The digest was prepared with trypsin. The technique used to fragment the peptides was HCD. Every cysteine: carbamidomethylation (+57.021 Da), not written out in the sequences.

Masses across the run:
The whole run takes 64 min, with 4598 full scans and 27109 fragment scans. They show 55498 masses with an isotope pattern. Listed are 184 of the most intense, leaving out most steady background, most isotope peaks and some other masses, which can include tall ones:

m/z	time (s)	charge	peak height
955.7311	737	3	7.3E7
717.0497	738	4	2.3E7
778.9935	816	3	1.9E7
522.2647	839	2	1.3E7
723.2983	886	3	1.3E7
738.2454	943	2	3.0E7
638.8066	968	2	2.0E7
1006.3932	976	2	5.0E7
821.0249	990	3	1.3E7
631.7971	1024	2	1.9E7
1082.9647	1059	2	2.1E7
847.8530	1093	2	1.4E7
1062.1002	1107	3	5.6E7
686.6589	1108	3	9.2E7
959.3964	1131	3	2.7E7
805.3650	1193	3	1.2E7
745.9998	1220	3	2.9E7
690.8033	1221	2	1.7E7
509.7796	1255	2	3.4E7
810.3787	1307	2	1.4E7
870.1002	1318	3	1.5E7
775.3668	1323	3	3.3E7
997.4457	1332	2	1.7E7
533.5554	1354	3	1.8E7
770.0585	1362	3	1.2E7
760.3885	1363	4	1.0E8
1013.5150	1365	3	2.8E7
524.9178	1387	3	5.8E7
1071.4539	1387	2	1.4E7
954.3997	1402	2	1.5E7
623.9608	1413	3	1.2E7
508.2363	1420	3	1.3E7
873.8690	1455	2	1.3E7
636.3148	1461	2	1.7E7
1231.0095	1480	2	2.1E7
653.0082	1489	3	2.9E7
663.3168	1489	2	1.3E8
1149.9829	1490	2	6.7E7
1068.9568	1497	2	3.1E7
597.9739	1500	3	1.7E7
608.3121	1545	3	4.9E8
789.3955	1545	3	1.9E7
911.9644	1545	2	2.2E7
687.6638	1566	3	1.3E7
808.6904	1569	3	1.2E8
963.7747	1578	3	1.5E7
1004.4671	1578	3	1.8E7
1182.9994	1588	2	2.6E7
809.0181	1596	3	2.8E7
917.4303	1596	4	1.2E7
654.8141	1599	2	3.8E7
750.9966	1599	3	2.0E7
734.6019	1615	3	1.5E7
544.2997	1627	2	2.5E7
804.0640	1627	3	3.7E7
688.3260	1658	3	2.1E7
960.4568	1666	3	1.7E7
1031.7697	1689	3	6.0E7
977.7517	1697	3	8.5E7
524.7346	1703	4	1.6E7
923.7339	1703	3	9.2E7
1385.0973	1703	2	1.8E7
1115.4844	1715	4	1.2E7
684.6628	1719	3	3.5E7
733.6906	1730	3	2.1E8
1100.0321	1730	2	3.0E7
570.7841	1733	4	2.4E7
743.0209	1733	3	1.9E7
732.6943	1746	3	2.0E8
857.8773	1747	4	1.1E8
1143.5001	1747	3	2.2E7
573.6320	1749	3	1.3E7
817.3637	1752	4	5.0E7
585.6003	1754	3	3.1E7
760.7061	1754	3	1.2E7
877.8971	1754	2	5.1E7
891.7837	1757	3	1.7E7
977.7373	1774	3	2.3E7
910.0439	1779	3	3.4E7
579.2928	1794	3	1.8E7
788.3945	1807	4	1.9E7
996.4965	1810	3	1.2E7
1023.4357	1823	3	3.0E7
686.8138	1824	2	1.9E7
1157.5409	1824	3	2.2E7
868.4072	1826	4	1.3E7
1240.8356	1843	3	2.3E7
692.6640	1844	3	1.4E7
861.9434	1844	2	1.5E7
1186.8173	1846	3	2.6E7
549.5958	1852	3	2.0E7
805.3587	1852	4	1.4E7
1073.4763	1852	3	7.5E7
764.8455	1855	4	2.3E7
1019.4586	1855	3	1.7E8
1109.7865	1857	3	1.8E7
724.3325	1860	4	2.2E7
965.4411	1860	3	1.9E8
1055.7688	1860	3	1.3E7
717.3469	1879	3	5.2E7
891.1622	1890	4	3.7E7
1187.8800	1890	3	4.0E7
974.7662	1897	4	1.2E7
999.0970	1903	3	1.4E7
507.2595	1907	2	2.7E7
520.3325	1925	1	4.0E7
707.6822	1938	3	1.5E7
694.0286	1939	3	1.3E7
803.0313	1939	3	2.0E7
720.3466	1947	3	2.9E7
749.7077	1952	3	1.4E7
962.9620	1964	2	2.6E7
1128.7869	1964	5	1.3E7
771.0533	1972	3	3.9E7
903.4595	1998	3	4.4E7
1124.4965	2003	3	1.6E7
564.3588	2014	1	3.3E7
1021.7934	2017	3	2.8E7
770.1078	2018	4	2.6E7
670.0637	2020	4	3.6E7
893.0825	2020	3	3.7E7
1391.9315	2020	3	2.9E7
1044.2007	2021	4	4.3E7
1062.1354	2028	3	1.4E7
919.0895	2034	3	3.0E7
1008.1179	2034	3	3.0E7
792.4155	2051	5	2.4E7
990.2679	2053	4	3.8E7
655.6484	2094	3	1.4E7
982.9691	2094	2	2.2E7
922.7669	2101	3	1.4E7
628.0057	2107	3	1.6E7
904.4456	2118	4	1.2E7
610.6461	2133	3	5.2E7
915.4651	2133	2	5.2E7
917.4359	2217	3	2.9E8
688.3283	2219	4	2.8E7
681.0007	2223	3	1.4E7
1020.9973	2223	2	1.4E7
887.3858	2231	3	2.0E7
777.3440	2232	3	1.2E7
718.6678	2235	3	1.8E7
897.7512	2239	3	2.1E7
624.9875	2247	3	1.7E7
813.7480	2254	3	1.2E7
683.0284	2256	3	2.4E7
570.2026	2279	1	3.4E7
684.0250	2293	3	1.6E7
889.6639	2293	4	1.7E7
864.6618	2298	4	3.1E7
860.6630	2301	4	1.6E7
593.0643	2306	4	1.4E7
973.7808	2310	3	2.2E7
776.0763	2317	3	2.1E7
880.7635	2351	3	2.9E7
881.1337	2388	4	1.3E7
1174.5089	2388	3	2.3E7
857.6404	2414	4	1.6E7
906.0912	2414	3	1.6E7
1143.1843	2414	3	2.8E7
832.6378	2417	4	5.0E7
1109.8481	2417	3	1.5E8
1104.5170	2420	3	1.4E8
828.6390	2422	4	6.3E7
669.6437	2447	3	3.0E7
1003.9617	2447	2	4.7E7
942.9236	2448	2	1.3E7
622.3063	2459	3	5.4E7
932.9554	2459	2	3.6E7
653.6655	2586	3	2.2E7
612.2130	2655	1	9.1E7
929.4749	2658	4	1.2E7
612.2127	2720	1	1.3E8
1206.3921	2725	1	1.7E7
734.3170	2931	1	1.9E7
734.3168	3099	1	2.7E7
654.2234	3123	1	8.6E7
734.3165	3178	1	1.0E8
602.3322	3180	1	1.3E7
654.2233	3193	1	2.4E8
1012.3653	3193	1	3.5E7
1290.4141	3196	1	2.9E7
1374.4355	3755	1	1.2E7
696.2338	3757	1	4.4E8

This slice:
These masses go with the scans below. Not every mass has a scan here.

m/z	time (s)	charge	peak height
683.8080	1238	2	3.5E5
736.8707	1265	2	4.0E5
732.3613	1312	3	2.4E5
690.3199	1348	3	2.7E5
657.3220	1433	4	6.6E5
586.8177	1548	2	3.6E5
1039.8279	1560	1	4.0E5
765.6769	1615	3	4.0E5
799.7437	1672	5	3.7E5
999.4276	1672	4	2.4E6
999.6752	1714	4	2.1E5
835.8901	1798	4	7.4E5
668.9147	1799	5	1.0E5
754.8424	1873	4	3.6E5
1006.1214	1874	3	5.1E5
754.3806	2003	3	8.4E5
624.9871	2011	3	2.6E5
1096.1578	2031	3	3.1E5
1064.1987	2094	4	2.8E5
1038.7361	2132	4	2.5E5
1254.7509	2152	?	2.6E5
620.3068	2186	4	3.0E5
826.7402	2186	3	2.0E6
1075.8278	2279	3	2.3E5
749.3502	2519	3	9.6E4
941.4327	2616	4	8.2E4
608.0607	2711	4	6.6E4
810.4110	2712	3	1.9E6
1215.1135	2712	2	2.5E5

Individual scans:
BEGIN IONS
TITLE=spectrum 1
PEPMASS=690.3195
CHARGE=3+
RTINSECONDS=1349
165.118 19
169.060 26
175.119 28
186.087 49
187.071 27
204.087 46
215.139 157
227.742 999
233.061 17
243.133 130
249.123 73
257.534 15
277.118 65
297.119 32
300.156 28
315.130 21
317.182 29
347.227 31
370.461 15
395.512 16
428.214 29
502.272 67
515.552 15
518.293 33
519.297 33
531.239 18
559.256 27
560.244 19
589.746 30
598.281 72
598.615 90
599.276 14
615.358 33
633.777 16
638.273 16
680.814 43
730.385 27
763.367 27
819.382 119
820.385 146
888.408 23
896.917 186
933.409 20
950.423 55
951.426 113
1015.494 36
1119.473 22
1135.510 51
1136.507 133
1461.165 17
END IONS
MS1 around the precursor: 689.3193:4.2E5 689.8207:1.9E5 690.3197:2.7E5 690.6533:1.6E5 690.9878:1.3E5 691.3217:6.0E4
Fragment ions: y1+ 175.119 | y5+ 502.272 | y6+ 615.358 | y7+ 730.385 | y11+ 1015.494 | y18++ 896.917 | y18+++ 598.281 | b2+ 277.118 | y18-NH3++ 888.408 | a2+ 249.123 | y18+++ M+1 598.615
First choice: FEPGTHEQQGGGNDIGGVNR
Confidence in the match: 90%
Competing matches: none
Looks chimeric with: LEGQMGEDGNSIK, charge 2, m/z 689.32; its peaks: b2+ 243.133 | b3+ 300.156 | y3+ 347.227 | b4+ 428.214 | y5+ 518.293 | b5+ 559.256 | y8+ 819.382 | y9+ 950.423 | y11+ 1135.510

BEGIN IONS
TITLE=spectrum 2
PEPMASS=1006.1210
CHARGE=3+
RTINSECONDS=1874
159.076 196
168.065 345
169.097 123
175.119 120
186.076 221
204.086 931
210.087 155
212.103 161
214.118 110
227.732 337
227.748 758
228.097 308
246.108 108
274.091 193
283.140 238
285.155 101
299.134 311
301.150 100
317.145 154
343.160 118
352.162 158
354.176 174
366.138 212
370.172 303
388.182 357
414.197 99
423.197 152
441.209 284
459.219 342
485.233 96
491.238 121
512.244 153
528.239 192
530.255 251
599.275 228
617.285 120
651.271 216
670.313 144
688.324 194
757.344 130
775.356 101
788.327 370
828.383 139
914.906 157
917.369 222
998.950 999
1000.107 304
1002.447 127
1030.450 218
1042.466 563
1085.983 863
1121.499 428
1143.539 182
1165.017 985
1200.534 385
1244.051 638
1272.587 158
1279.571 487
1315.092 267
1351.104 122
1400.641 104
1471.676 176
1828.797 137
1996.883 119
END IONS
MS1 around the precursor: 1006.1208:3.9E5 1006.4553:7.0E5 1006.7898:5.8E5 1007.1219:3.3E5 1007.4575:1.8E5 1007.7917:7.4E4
Fragment ions: y1+ 175.119 | y4+ 491.238 | y5+ 651.271 | y6+ 788.327 | y7+ 917.369 | y8+ 1030.450 | y9+ 1143.539 | y10+ 1272.587 | y11+ 1400.641 | y12+ 1471.676 | y17+ 1828.797 | y17++ 914.906 | y19+ 1996.883 | y19++ 998.950 | y20++ 1042.466 | y21++ 1085.983 | y22++ 1121.499 | y23++ 1165.017 | y24++ 1200.534 | y25++ 1244.051 | y26++ 1279.571 | y27++ 1315.092 | b2+ 159.076 | b3+ 246.108 | b4+ 317.145 | b5+ 388.182 | b6+ 459.219 | b7+ 530.255 | b8+ 617.285 | b9+ 688.324 | b10+ 775.356 | b3-H2O+ 228.097 | b4-H2O+ 299.134 | b5-H2O+ 370.172 | b6-H2O+ 441.209 | b7-H2O+ 512.244 | b8-H2O+ 599.275 | b9-H2O+ 670.313 | b10-H2O+ 757.344 | b11-H2O+ 828.383 | b13-H2O+ 1002.447 | parent-H2O+++ 1000.107 | int PA 169.097 | int AAA 214.118 | int PAGG 283.140 | int AAAA 285.155 | int SAAA 301.150 | int ASSP 343.160
First choice: ASSAAAASASASSPAGGGGEAQELLEHCGVCR
Confidence in the match: 99%
Competing matches: none

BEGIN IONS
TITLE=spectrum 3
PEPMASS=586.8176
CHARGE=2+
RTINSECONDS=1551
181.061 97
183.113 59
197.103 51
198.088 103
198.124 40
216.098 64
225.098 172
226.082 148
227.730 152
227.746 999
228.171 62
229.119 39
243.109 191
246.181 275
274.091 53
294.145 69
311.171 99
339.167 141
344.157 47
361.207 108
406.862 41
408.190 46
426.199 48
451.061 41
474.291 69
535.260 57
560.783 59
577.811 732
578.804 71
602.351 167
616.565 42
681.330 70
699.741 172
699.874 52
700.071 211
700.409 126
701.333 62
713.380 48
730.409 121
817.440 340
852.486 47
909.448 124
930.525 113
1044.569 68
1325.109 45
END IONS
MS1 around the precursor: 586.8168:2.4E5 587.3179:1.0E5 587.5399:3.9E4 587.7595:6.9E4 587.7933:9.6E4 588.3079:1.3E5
Fragment ions: y2+ 246.181 | y3+ 361.207 | y4+ 474.291 | y5+ 602.351 | y6+ 730.409 | y7+ 817.440 | y8+ 930.525 | y9+ 1044.569 | b2+ 243.109 | y2-H2O+ 228.171 | y6-NH3+ 713.380 | b2-H2O+ 225.098 | b2-NH3+ 226.082 | b3-NH3+ 339.167 | b4-NH3+ 426.199 | b6-H2O+ 681.330 | b8-H2O+ 909.448 | parent-H2O++ 577.811 | int SQ-H2O 198.088 | int SQ 216.098 | int LD 229.119 | int SQQ 344.157
First choice: QNLSQQLDVK
Confidence in the match: 99%
Competing matches: none

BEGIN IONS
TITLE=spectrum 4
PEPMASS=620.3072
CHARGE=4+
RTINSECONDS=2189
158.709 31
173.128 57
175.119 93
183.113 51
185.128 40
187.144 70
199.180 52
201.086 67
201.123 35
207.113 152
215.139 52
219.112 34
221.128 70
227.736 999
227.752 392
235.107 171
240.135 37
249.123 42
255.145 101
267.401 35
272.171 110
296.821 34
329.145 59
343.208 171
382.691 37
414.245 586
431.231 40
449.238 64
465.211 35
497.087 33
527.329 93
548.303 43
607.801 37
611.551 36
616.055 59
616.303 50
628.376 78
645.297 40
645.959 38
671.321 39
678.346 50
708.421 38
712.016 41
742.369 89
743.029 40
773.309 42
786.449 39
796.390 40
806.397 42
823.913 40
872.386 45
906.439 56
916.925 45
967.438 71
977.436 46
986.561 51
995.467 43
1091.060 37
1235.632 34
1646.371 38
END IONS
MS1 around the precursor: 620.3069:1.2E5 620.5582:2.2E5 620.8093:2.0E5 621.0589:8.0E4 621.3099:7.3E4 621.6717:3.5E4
Fragment ions: y1+ 175.119 | y2+ 272.171 | y3+ 343.208 | y4+ 414.245 | y5+ 527.329 | y6+ 628.376 | y8+ 786.449 | y10+ 986.561 | y14++ 742.369 | y15++ 806.397 | y17++ 906.439 | b2+ 235.107 | b4+ 449.238 | b7+ 796.390 | y2-NH3+ 255.145 | b4-H2O+ 431.231 | b18-H2O++ 967.438 | a2+ 207.113 | parent-NH3++++ 616.055 | int LS-CO 173.128 | int LS-H2O 183.113 | int AL 185.128 | int LT-CO 187.144 | int AE 201.086 | int LS 201.123 | int LT 215.139 | int FA 219.112 | int TF-CO 221.128 | int AAP 240.135 | int TF 249.123 | int EAQ 329.145 | parent-NH3++++ M+1 616.303
First choice: YALTFAEAQEACHLSSATIAAPR
Confidence in the match: 99%
Competing matches: none

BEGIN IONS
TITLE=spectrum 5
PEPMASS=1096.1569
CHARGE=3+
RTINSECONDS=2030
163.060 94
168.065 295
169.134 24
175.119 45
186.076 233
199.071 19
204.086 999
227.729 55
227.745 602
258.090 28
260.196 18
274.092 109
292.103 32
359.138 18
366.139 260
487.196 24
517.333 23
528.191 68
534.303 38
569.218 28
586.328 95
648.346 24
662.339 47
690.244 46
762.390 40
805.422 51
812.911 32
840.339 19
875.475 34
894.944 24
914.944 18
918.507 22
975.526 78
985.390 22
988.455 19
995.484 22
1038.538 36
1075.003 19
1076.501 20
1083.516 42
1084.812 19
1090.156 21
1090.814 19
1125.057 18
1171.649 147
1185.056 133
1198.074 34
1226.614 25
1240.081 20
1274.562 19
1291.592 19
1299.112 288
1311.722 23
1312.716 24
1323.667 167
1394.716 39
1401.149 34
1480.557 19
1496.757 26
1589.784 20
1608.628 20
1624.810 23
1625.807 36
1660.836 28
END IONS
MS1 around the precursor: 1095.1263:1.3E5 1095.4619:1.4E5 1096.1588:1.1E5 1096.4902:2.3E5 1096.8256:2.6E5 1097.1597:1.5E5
Fragment ions: none made
First choice: unknown

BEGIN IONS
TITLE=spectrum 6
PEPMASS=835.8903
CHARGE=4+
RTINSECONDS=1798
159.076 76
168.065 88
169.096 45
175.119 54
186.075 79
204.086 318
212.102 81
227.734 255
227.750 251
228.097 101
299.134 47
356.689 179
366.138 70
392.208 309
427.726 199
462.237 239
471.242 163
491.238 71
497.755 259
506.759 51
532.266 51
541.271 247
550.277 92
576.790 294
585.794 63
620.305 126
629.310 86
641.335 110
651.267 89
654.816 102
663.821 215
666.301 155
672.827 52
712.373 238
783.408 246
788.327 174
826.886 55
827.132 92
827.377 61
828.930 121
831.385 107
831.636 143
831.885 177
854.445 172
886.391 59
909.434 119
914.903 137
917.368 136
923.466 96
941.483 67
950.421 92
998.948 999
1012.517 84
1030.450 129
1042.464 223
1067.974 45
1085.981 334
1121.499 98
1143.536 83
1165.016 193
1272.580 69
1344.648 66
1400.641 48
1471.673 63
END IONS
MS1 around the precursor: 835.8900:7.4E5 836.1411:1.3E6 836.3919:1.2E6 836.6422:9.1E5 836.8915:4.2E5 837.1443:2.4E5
Against scan 2, the neutral mass is about 324.19 Da heavier. Recurring here: that scan's y11+, y12+, y17++, y19++, y20++, y21++, y22++ and y23++. Shifted by that mass: that scan's b4+ to 641.335 (b7+ here), b5+ to 712.373 (b8+ here), b6+ to 783.408 (b9+ here), b7+ to 854.445 (b10+ here), b8+ to 941.483 (b11+ here).
Fragment ions: y1+ 175.119 | y4+ 491.238 | y5+ 651.267 | y6+ 788.327 | y7+ 917.368 | y8+ 1030.450 | y9+ 1143.536 | y10+ 1272.580 | y11+ 1400.641 | y12+ 1471.673 | y16++ 886.391 | y17++ 914.903 | y18++ 950.421 | y19++ 998.948 | y19+++ 666.301 | y20++ 1042.464 | y21++ 1085.981 | y22++ 1121.499 | y23++ 1165.016 | b7+ 641.335 | b8+ 712.373 | b8++ 356.689 | b9+ 783.408 | b9++ 392.208 | b10+ 854.445 | b10++ 427.726 | b11+ 941.483 | b11++ 471.242 | b12+ 1012.517 | b12++ 506.759 | b13++ 550.277 | b14++ 585.794 | b15++ 629.310 | b16+ 1344.648 | b16++ 672.827 | b11-H2O+ 923.466 | b11-H2O++ 462.237 | b12-H2O++ 497.755 | b13-H2O++ 541.271 | b14-H2O++ 576.790 | b15-H2O++ 620.305 | b16-H2O++ 663.821 | parent-H2O++++ 831.385 | parent-NH3++++ 831.636 | int AS 159.076 | int PA 169.096 | parent-NH3++++ M+1 831.885
First choice: RPAASSAAAASASASSPAGGGGEAQELLEHCGVCR
Confidence in the match: 99%
Competing matches: none

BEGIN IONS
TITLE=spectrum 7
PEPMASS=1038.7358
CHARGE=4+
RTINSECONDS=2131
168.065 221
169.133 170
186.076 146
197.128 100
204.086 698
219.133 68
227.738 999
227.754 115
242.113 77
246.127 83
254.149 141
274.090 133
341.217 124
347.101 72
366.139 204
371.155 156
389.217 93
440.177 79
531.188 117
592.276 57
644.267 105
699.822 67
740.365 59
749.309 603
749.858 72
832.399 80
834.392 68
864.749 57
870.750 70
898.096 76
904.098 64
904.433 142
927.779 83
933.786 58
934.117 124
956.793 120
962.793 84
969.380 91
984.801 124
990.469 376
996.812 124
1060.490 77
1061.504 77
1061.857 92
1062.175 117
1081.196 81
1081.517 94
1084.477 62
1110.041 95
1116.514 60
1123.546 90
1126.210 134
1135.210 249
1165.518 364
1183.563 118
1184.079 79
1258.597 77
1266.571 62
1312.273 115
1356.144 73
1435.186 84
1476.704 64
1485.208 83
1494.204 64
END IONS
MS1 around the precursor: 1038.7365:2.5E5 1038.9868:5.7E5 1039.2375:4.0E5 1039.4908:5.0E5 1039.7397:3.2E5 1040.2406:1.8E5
Fragment ions: y2+ 219.133 | y7+ 749.309 | y9+ 969.380 | y11+ 1165.518 | y12+ 1266.571 | y29++ 1485.208 | b8+ 832.399 | b10+ 1084.477 | b11+ 1183.563 | b11++ 592.276 | b13++ 699.822 | b21++ 1110.041 | b21+++ 740.365 | b27+++ 933.786 | b28+++ 962.793 | b29++ 1494.204 | b31+++ 1061.857 | b33+++ 1135.210 | b37+++ 1258.597 | y29-NH3++ 1476.704 | b16-H2O++ 834.392 | b26-NH3++ 1356.144 | b28-NH3++ 1435.186 | int PSG 242.113 | int PVG 254.149 | int GEC 347.101 | int PSGE 371.155 | int PSGEC 531.188 | int PSGECI 644.267 | b27+++ M+1 934.117
First choice: [Gln->pyro-Glu]-QPSIASQHHDVTNVSTPTHVVFSSSTASTPVGYPSGECIS
Confidence in the match: 90%
Competing matches: none

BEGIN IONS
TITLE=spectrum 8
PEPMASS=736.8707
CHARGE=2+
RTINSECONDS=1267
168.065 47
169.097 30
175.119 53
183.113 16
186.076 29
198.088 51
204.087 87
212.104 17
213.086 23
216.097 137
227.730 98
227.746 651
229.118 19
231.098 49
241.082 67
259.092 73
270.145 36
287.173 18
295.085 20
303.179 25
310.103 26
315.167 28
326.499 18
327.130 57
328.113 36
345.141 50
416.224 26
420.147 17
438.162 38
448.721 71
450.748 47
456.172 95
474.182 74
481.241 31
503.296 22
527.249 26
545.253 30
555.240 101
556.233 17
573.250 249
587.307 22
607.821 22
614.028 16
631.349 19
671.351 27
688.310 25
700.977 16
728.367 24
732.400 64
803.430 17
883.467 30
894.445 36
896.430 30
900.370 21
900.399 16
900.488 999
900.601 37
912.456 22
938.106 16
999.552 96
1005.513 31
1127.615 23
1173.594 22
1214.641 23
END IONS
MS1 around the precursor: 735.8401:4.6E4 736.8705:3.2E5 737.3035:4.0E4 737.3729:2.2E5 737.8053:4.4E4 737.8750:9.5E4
Fragment ions: y1+ 175.119 | y2+ 303.179 | y4+ 503.296 | y5+ 631.349 | y6+ 732.400 | y7+ 803.430 | y8+ 900.488 | y8++ 450.748 | y9+ 999.552 | y10+ 1127.615 | y11+ 1214.641 | y11++ 607.821 | b2+ 259.092 | b4+ 474.182 | b5+ 573.250 | y8-NH3+ 883.467 | b2-H2O+ 241.082 | b3-H2O+ 328.113 | b4-H2O+ 456.172 | b5-H2O+ 555.240 | b5-NH3+ 556.233 | a2+ 231.098 | a5+ 545.253 | parent-NH3++ 728.367 | int PA 169.097 | int SQ-H2O 198.088 | int SQ 216.097 | int PAT 270.145 | int SQV 315.167 | int ESQ-H2O 327.130 | int ESQ 345.141
First choice: EESQVPATQTVQR
Confidence in the match: 99%
Competing matches: none

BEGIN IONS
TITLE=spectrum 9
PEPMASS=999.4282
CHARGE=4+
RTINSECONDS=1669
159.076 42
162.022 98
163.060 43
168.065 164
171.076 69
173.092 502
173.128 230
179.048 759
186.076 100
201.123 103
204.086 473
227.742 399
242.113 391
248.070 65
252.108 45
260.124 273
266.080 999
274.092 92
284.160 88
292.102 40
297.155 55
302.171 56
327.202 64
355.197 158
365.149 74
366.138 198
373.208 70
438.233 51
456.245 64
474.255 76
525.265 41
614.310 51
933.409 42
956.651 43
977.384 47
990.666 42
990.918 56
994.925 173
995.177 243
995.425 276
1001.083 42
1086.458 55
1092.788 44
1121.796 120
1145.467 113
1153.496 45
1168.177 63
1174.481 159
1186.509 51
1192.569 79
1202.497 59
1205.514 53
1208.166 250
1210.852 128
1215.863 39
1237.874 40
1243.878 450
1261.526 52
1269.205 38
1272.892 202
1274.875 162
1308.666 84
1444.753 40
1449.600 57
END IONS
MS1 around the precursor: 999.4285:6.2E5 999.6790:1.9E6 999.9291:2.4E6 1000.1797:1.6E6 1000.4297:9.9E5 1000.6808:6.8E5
Fragment ions: y1+ 179.048 | y2+ 266.080 | y3+ 365.149 | y8+ 977.384 | y11+ 1261.526 | y13+ 1449.600 | y30+++ 1092.788 | y31+++ 1121.796 | y32+++ 1145.467 | y33+++ 1174.481 | y34+++ 1208.166 | y36+++ 1274.875 | b2+ 173.092 | b3+ 260.124 | b4+ 373.208 | b5+ 474.255 | b35+++ 1210.852 | b36+++ 1243.878 | b37+++ 1272.892 | y2-H2O+ 248.070 | b3-H2O+ 242.113 | b4-H2O+ 355.197 | b5-H2O+ 456.245 | b7-H2O+ 614.310 | parent-H2O++++ 994.925 | parent-NH3++++ 995.177 | int AS 159.076 | int SL-CO 173.128 | int SL 201.123 | int NH 252.108 | int SLT-H2O 284.160 | int SLT 302.171 | parent-NH3++++ M+1 995.425
First choice: TASLTSASSVDGSRPQPCTHSDSSEGMGQVNHTMEVSC
Confidence in the match: 90%
Competing matches: none

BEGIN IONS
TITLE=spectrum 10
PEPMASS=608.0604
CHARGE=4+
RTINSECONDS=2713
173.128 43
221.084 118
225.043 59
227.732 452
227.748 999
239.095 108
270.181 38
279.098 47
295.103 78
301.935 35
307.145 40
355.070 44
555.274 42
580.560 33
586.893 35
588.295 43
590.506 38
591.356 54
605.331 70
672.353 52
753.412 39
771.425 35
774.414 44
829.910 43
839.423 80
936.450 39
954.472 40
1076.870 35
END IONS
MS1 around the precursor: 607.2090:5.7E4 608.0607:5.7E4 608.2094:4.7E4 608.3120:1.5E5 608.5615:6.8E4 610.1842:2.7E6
Fragment ions: y5+ 605.331 | y7+ 839.423 | y14++ 829.910 | b7+ 672.353 | b8+ 771.425 | y5-NH3+ 588.295 | y8-NH3+ 936.450 | b6-H2O+ 555.274 | b8-H2O+ 753.412
First choice: DSTVAVVVYDITNVNSFQQTTK
Confidence in the match: 60%
Competing matches: none

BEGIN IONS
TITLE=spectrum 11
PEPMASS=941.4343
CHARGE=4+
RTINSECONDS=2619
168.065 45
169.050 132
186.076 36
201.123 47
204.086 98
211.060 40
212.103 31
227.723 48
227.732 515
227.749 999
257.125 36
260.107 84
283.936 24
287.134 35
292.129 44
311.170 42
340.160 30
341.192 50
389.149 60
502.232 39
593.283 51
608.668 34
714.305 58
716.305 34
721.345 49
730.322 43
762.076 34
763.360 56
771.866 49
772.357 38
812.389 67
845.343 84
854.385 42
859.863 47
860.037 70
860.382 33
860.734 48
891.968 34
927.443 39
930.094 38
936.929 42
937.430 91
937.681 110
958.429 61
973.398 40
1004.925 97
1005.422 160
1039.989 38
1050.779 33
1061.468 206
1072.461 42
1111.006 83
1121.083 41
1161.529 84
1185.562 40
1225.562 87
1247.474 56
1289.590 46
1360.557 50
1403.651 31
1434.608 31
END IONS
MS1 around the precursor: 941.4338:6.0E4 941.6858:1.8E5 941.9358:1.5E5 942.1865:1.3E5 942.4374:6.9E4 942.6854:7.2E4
Fragment ions: y3+ 341.192 | y6+ 714.305 | y8+ 973.398 | y10+ 1247.474 | y11+ 1360.557 | y12++ 716.305 | y17++ 1004.925 | y18++ 1061.468 | y19++ 1111.006 | y20++ 1161.529 | y21++ 1225.562 | y22++ 1289.590 | b2+ 260.107 | b3+ 389.149 | b4+ 502.232 | b6+ 730.322 | b7+ 845.343 | b8+ 958.429 | b9+ 1072.461 | b10+ 1185.562 | parent-H2O++++ 936.929 | int QAS 287.134 | y17++ M+1 1005.422
First choice: MQELNNDINLQQTVIYQASQALNCCVDEEHGK
Confidence in the match: 99%
Competing matches: none

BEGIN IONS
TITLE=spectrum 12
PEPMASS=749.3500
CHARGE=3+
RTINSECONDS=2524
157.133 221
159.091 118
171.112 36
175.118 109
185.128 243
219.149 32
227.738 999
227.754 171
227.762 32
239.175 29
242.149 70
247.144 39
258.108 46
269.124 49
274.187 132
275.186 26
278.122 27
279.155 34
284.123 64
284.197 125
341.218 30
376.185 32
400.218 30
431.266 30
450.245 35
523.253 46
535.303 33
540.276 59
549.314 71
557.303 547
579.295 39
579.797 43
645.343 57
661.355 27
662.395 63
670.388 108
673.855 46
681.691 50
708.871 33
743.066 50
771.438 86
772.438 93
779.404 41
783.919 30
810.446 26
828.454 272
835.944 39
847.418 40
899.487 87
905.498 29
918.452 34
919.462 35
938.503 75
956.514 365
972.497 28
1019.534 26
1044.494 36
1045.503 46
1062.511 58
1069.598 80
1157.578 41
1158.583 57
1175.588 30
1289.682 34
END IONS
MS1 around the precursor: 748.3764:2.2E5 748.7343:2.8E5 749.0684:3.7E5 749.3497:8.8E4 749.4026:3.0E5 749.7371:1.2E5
Fragment ions: y1+ 175.118 | y3+ 450.245 | y4+ 549.314 | y5+ 662.395 | y7+ 905.498 | y9+ 1019.534 | b2+ 242.149 | b3+ 341.218 | imm W 159.091
First choice: LQVYCDMTTDGGGWIVFQR
Confidence in the match: 90%
Competing matches: none
Looks chimeric with: AIVFETGEAGSILGAGTLPGEVR, charge 3, m/z 748.73; its peaks: b2+ 185.128 | y2+ 274.187 | b3+ 284.197 | b4+ 431.266 | y5+ 557.303 | b6+ 661.355 | y6+ 670.388 | y7+ 771.438 | y8+ 828.454 | b8+ 847.418 | y9+ 899.487 | b9+ 918.452 | y10+ 956.514 | b11+ 1062.511 | y11+ 1069.598 | b12+ 1175.588

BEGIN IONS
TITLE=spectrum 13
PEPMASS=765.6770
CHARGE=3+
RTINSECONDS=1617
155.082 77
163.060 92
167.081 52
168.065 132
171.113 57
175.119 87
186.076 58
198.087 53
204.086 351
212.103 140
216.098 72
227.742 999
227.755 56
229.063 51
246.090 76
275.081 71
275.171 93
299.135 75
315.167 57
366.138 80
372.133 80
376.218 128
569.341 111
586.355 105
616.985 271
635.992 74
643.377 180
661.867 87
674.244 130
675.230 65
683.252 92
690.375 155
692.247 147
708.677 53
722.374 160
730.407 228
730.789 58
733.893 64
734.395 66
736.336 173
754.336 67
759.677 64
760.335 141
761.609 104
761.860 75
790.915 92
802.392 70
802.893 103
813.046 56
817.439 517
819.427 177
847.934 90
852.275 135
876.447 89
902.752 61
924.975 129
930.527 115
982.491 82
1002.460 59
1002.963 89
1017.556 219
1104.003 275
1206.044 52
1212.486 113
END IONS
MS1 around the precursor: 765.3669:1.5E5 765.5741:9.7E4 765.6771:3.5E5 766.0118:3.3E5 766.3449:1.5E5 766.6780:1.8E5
Fragment ions: y2+ 275.171 | y3+ 376.218 | y5+ 586.355 | y6+ 643.377 | y7+ 730.407 | y8+ 817.439 | y9+ 930.527 | y10+ 1017.556 | y14++ 722.374 | y15++ 802.392 | b2+ 246.090 | b6+ 692.247 | b7+ 852.275 | b2-NH3+ 229.063 | parent-H2O+++ 759.677 | int PNS 299.135 | int CPN 372.133 | y15++ M+1 802.893
First choice: MNCGTQCPNSQSLSSGPLTQK
Confidence in the match: 99%
Competing matches: none

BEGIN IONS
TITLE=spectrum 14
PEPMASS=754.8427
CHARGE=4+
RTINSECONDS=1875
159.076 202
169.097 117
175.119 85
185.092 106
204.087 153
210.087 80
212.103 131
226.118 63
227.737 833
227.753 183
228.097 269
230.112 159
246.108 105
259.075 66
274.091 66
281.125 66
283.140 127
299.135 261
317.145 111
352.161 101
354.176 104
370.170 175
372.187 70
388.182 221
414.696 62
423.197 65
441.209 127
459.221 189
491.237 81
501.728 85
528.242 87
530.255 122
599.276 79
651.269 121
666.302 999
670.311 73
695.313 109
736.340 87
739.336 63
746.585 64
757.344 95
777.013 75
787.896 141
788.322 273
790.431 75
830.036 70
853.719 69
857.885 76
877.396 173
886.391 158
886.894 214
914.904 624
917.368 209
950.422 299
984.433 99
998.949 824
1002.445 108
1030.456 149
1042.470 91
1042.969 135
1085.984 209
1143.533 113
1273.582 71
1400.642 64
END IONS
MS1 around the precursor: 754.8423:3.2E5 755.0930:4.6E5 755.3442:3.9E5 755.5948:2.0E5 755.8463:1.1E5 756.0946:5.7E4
Same neutral mass as scan 2, at another charge and at about the same time. Recurring here: that scan's y7+, y8+, y9+, y11+, y17++, y19++, y20++ and y21++.
Fragment ions: y1+ 175.119 | y4+ 491.237 | y5+ 651.269 | y6+ 788.322 | y7+ 917.368 | y8+ 1030.456 | y9+ 1143.533 | y11+ 1400.642 | y12++ 736.340 | y15++ 857.885 | y16++ 886.391 | y17++ 914.904 | y18++ 950.422 | y19++ 998.949 | y19+++ 666.302 | y20++ 1042.470 | y20+++ 695.313 | y21++ 1085.984 | y23+++ 777.013 | b2+ 159.076 | b3+ 246.108 | b4+ 317.145 | b5+ 388.182 | b6+ 459.221 | b7+ 530.255 | y16-H2O++ 877.396 | b3-H2O+ 228.097 | b4-H2O+ 299.135 | b5-H2O+ 370.170 | b6-H2O+ 441.209 | b8-H2O+ 599.276 | b9-H2O+ 670.311 | b10-H2O+ 757.344 | b13-H2O+ 1002.445 | int PA 169.097 | int SP 185.092 | int SAA-H2O 212.103 | int PAG 226.118 | int SAA 230.112 | int PAGG 283.140 | y16++ M+1 886.894 | y20++ M+1 1042.969
First choice: ASSAAAASASASSPAGGGGEAQELLEHCGVCR
Confidence in the match: 99%
Competing matches: none

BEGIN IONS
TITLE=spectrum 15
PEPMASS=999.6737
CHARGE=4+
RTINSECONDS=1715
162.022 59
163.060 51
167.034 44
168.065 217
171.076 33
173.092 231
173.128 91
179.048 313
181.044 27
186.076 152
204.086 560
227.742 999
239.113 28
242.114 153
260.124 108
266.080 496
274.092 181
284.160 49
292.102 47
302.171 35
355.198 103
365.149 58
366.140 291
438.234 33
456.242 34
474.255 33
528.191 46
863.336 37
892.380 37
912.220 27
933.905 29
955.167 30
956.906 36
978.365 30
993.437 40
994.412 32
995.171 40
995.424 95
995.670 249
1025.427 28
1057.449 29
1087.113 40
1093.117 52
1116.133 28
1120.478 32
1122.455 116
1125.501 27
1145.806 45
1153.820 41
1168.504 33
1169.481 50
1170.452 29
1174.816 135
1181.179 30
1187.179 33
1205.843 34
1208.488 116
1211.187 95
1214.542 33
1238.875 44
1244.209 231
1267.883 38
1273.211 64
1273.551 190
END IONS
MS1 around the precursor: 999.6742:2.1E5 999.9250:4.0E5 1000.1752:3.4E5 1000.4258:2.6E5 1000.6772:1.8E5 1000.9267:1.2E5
Against scan 9, this peptide measures about 0.98 Da heavier. The peaks in common include scan 9's b2+, b3+, b5+, y1+, y2+ and y3+. Moved by the same mass, divided by the ion's charge: scan 9's b35+++ to 1211.187, b36+++ to 1244.209, b37+++ to 1273.211, y8+ to 978.365, y30+++ to 1093.117.
Fragment ions: y1+ 179.048 | y2+ 266.080 | y3+ 365.149 | y7+ 863.336 | y8+ 978.365 | y30+++ 1093.117 | y32+++ 1145.806 | y33+++ 1174.816 | y34+++ 1208.488 | b2+ 173.092 | b3+ 260.124 | b5+ 474.255 | b25++ 1273.551 | b35+++ 1211.187 | b36+++ 1244.209 | b37+++ 1273.211 | b3-H2O+ 242.114 | b4-H2O+ 355.198 | b5-H2O+ 456.242 | parent-H2O++++ 995.171 | parent-NH3++++ 995.424 | int SLT-H2O 284.160 | int SLT 302.171 | parent-NH3++++ M+1 995.670
First choice: TASLTSASSVDGSRPQPCTHSDSSEGMGQVN[Deamidated]HTMEVSC
Confidence in the match: 85%
Competing matches: none

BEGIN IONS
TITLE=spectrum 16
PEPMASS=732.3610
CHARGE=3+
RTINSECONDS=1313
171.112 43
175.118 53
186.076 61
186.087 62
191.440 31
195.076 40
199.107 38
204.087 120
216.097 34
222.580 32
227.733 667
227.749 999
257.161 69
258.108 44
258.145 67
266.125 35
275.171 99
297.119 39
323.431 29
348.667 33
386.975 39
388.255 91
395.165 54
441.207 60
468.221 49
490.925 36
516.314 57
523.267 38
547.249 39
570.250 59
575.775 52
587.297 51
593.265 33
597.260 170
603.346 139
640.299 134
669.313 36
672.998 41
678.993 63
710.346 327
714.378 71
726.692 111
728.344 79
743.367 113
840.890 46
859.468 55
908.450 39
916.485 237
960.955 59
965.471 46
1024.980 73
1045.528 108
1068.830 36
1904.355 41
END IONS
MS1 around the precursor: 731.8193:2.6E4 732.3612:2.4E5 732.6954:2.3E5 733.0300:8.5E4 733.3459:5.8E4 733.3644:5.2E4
Fragment ions: y2+ 275.171 | y3+ 388.255 | y4+ 516.314 | y5+ 603.346 | y7+ 859.468 | y8+ 916.485 | y9+ 1045.528 | y9++ 523.267 | y10++ 587.297 | y14++ 743.367 | b4+ 468.221 | b5+ 597.260 | b6+ 710.346 | b8+ 908.450 | b9+ 965.471 | b11++ 575.775 | b12++ 640.299 | b18++ 960.955 | b19++ 1024.980 | y2-H2O+ 257.161 | y2-NH3+ 258.145 | y6-NH3+ 714.378 | parent-NH3+++ 726.692 | int PT-CO 171.112 | int GQ 186.087 | int PT 199.107 | int QS 216.097 | int QE 258.108 | int HQ 266.125 | int HQE 395.165 | int PTGGQ 441.207 | int PTGGQE 570.250
First choice: TTHQELPTGGQEGQQSQLQK
Confidence in the match: 99%
Competing matches: none

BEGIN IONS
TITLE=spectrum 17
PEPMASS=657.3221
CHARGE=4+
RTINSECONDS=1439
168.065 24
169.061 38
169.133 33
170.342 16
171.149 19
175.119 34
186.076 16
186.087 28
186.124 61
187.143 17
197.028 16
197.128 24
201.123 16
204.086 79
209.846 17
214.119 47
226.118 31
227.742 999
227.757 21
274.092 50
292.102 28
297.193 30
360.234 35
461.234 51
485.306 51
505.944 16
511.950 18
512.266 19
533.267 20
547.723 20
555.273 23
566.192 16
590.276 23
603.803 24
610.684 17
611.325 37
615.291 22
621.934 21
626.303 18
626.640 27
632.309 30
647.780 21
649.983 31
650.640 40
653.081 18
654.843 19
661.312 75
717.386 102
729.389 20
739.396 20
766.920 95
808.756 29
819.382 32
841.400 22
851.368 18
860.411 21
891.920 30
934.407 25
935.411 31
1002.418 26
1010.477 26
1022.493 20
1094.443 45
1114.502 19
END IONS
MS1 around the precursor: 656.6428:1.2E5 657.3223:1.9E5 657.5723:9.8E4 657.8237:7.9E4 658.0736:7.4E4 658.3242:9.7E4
Fragment ions: y4+ 461.234 | y5+ 590.276 | y6+ 661.312 | y8+ 819.382 | y9+ 934.407 | y10+ 1094.443 | y10++ 547.723 | b14++ 717.386 | b15++ 766.920 | b18+++ 632.309 | b20-NH3++ 1010.477
First choice: KVPVPAKPETSPSDVCDSAAEGEQK
Confidence in the match: 90%
Competing matches: none

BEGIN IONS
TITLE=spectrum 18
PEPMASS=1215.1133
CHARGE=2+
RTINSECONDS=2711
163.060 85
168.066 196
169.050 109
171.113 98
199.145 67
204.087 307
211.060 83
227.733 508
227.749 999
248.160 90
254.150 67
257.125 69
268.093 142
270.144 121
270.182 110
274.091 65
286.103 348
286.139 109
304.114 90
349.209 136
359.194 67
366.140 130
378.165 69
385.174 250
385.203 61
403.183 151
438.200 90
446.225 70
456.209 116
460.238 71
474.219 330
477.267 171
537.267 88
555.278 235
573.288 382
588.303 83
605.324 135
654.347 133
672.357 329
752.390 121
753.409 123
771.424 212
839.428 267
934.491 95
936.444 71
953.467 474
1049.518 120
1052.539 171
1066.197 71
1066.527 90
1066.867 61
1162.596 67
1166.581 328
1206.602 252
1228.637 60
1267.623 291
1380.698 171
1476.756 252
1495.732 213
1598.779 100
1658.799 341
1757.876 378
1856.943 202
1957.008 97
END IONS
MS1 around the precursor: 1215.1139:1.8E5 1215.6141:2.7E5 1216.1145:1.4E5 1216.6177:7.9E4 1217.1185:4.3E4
Fragment ions: y2+ 248.160 | y3+ 349.209 | y4+ 477.267 | y5+ 605.324 | y6+ 752.390 | y7+ 839.428 | y8+ 953.467 | y9+ 1052.539 | y10+ 1166.581 | y11+ 1267.623 | y12+ 1380.698 | y13+ 1495.732 | y14+ 1658.799 | y15+ 1757.876 | y16+ 1856.943 | b3+ 304.114 | b4+ 403.183 | b5+ 474.219 | b6+ 573.288 | b7+ 672.357 | b8+ 771.424 | b9+ 934.491 | b10+ 1049.518 | b11+ 1162.596 | b14+ 1476.756 | y4-NH3+ 460.238 | y5-NH3+ 588.303 | y8-NH3+ 936.444 | b3-H2O+ 286.103 | b4-H2O+ 385.174 | b5-H2O+ 456.209 | b6-H2O+ 555.278 | b7-H2O+ 654.347 | b8-H2O+ 753.409 | a5+ 446.225 | parent-NH3++ 1206.602 | int VA 171.113 | int VV 199.145 | int QQ 257.125 | int VAV 270.182 | int STVA 359.194 | int VYD 378.165
First choice: DSTVAVVVYDITNVNSFQQTTK
Confidence in the match: 99%
Competing matches: none

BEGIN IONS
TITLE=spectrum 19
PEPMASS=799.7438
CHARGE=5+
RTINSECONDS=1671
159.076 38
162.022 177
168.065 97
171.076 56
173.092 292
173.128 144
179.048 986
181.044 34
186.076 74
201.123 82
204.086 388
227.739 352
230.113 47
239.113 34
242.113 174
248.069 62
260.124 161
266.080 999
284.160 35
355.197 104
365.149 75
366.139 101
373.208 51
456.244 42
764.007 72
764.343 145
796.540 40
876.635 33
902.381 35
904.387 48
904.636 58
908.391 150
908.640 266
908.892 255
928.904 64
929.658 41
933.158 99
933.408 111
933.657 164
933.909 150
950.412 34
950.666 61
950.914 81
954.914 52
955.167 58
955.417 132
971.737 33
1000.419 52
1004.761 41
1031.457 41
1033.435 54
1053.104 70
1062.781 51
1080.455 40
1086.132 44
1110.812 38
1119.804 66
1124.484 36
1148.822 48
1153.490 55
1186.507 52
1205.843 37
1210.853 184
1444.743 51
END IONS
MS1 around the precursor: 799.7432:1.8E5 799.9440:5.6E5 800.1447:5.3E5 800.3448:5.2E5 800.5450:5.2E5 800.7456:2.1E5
Same neutral mass as scan 9, at another charge and at about the same time. Shared peaks include that scan's b2+, b3+, b4+, b35+++, y1+, y2+ and y3+.
Fragment ions: y1+ 179.048 | y2+ 266.080 | y3+ 365.149 | b2+ 173.092 | b3+ 260.124 | b4+ 373.208 | b35+++ 1210.853 | y2-H2O+ 248.069 | b3-H2O+ 242.113 | b4-H2O+ 355.197 | b5-H2O+ 456.244 | int AS 159.076 | int SL-CO 173.128 | int SL 201.123 | int TH 239.113
First choice: TASLTSASSVDGSRPQPCTHSDSSEGMGQVNHTMEVSC
Confidence in the match: 60%
Competing matches: none

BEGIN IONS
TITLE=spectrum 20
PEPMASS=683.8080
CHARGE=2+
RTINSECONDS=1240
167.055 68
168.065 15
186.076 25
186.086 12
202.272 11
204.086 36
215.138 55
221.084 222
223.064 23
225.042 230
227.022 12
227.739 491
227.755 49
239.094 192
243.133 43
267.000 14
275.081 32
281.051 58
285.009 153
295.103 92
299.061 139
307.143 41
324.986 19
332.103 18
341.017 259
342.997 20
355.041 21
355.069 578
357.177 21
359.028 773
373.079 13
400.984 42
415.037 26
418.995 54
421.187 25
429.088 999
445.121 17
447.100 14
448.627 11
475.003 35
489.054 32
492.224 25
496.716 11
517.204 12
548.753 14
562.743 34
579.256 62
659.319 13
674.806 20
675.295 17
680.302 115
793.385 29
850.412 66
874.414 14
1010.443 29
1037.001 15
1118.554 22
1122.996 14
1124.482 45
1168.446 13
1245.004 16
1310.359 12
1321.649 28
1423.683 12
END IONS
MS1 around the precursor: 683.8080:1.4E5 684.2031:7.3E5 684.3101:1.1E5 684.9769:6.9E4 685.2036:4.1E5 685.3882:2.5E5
Fragment ions: y2+ 307.143 | y3+ 421.187 | y4+ 492.224 | y5+ 579.256 | y6+ 680.302 | y7+ 793.385 | y8+ 850.412 | y9+ 1010.443 | y10+ 1124.482 | y10++ 562.743 | b2+ 243.133 | b3+ 357.177 | b4+ 517.204 | y9-H2O++ 496.716 | a2+ 215.138 | parent-H2O++ 674.806 | parent-NH3++ 675.295
First choice: LENCGITSANCK
Confidence in the match: 90%
Competing matches: none

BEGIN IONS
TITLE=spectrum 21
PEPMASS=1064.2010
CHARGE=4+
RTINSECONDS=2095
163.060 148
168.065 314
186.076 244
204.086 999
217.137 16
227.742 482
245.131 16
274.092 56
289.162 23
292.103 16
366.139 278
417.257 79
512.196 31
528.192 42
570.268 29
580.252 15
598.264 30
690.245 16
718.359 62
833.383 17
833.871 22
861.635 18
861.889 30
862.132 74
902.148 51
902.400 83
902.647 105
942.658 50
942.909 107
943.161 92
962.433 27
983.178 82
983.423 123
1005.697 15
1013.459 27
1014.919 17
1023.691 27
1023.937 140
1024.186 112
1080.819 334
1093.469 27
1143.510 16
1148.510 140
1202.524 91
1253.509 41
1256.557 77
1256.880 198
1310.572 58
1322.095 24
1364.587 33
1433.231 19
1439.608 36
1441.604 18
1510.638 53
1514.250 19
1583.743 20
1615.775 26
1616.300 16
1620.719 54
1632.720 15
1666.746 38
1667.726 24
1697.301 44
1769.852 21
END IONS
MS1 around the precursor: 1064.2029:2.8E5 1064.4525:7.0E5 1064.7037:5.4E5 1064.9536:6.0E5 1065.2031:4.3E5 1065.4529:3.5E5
Fragment ions: y3+ 417.257 | y5+ 718.359 | y6+ 833.383 | y7+ 962.433 | y8+ 1093.469 | y9+ 1253.509 | y11+ 1439.608 | y12+ 1510.638 | y14+ 1666.746 | y14++ 833.871 | b2+ 245.131 | b5+ 598.264 | b5-H2O+ 580.252 | a2+ 217.137 | a5+ 570.268 | oxonium HexNAc-2H2O 168.065 | oxonium HexNAc-H2O 186.076 | oxonium HexNAc 204.086 | oxonium HexHexNAc 366.139 | oxonium Hex2HexNAc 528.192 | Y2++++ 861.635 | Y3++++ 902.148 | Y4++++ 942.658 | Y5++++ 983.178 | Y1+++ 1080.819 | Y2+++ 1148.510 | Y3+++ 1202.524 | Y4+++ 1256.557 | Y5+++ 1310.572 | Y1++ 1620.719 | Y2++++ M+1 861.889 | Y2++++ M+2 862.132 | Y3++++ M+1 902.400 | Y3++++ M+2 902.647 | Y4++++ M+1 942.909 | Y4++++ M+2 943.161 | Y5++++ M+1 983.423
First choice: IMESHPNGTFSAVGVASVCMEDWDNRK, glycosylated (about 1216 Da of glycan, composition uncertain)
Confidence in the match: 90%
Competing matches: none

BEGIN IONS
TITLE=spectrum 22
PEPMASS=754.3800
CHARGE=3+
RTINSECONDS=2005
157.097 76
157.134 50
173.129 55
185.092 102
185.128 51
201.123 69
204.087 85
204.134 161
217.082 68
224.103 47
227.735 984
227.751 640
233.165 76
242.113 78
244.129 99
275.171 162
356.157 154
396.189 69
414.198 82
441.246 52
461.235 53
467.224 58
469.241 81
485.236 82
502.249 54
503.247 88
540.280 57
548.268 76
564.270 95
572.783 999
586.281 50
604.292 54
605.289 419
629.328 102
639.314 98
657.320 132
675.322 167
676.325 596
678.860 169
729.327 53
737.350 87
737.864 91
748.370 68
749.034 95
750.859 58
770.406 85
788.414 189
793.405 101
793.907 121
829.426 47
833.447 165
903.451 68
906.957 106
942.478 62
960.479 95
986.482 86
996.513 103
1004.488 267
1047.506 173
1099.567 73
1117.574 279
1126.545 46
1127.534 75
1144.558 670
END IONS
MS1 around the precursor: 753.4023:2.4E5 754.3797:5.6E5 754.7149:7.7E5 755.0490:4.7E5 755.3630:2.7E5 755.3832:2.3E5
Fragment ions: y2+ 204.134 | y3+ 275.171 | y5+ 461.235 | y6+ 548.268 | y7+ 605.289 | y8+ 676.325 | y10+ 903.451 | y11+ 960.479 | y12+ 1047.506 | y13+ 1144.558 | y13++ 572.783 | y14++ 629.328 | y17++ 793.907 | y18++ 829.426 | b3+ 244.129 | b6+ 503.247 | b7+ 604.292 | b9+ 788.414 | b11+ 1004.488 | b12+ 1117.574 | y13-H2O+ 1126.545 | y13-NH3+ 1127.534 | y13-NH3++ 564.270 | y20-NH3++ 906.957 | b5-H2O+ 414.198 | b6-H2O+ 485.236 | b7-H2O+ 586.281 | b8-H2O+ 657.320 | b9-H2O+ 770.406 | b11-H2O+ 986.482 | b12-H2O+ 1099.567 | parent-H2O+++ 748.370 | int GV 157.097 | int AI-CO 157.134 | int PS 185.092 | int AI 185.128 | int TD 217.082 | int PSG-H2O 224.103 | int PSG 242.113 | int PSGN 356.157 | int PSGNL 469.241 | int PSGNLA 540.280
First choice: SGVSTATAITDIPSGNLAGSGEAGK
Confidence in the match: 99%
Competing matches: none

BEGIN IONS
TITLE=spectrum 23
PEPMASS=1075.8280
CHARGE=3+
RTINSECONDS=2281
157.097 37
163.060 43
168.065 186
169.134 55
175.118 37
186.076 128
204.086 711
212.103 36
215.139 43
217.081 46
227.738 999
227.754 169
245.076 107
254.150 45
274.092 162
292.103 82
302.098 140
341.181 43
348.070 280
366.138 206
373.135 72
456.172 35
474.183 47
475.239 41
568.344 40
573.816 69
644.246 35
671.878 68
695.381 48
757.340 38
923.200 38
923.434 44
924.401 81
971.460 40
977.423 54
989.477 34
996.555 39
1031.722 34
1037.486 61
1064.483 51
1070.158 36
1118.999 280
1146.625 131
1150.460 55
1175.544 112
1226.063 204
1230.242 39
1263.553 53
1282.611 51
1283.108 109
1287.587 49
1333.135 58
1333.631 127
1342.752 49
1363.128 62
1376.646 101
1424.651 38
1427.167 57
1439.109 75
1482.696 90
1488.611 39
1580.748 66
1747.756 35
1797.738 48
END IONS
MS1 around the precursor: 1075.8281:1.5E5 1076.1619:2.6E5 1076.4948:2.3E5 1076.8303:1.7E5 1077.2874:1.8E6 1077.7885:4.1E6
Fragment ions: y1+ 175.118 | y7+ 924.401 | y8+ 1037.486 | y10+ 1287.587 | y11+ 1424.651 | y14+ 1797.738 | y16++ 977.423 | y19++ 1118.999 | y20++ 1175.544 | y21++ 1226.063 | y22++ 1282.611 | y23++ 1333.135 | y24++ 1376.646 | y25++ 1427.167 | b2+ 245.076 | b3+ 302.098 | b4+ 373.135 | b5+ 474.183 | b10+ 989.477 | y27-NH3++ 1482.696 | b5-H2O+ 456.172 | b7-H2O+ 644.246 | b8-H2O+ 757.340 | b10-H2O+ 971.460 | a2+ 217.081 | parent-NH3+++ 1070.158 | int PVG 254.150 | int SPVG 341.181 | y22++ M+1 1283.108 | y23++ M+1 1333.631
First choice: DEGATSTLTLSPVGVEDEHSYLCTVTCQR
Confidence in the match: 99%
Competing matches: none

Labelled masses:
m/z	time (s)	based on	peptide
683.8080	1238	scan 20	LENCGITSANCK
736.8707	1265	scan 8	EESQVPATQTVQR
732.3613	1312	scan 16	TTHQELPTGGQEGQQSQLQK
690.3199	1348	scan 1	FEPGTHEQQGGGNDIGGVNR
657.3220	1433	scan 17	KVPVPAKPETSPSDVCDSAAEGEQK
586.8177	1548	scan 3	QNLSQQLDVK
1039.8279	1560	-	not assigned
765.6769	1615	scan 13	MNCGTQCPNSQSLSSGPLTQK
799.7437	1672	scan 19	TASLTSASSVDGSRPQPCTHSDSSEGMGQVNHTMEVSC (uncertain)
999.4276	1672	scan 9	TASLTSASSVDGSRPQPCTHSDSSEGMGQVNHTMEVSC
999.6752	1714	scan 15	TASLTSASSVDGSRPQPCTHSDSSEGMGQVN[Deamidated]HTMEVSC
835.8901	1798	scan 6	RPAASSAAAASASASSPAGGGGEAQELLEHCGVCR
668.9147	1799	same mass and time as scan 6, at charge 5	RPAASSAAAASASASSPAGGGGEAQELLEHCGVCR
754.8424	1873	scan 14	ASSAAAASASASSPAGGGGEAQELLEHCGVCR
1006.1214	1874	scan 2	ASSAAAASASASSPAGGGGEAQELLEHCGVCR
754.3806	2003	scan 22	SGVSTATAITDIPSGNLAGSGEAGK
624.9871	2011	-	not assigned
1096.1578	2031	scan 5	not assigned
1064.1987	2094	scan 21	IMESHPNGTFSAVGVASVCMEDWDNRK plus an N-glycan near 1216 Da; its composition is open
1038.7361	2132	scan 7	[Gln->pyro-Glu]-QPSIASQHHDVTNVSTPTHVVFSSSTASTPVGYPSGECIS
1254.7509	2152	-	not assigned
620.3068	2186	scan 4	YALTFAEAQEACHLSSATIAAPR
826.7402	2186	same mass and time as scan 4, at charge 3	YALTFAEAQEACHLSSATIAAPR
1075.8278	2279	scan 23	DEGATSTLTLSPVGVEDEHSYLCTVTCQR
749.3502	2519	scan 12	LQVYCDMTTDGGGWIVFQR
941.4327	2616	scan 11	MQELNNDINLQQTVIYQASQALNCCVDEEHGK
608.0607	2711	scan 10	DSTVAVVVYDITNVNSFQQTTK (uncertain)
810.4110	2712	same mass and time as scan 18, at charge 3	DSTVAVVVYDITNVNSFQQTTK
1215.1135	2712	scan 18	DSTVAVVVYDITNVNSFQQTTK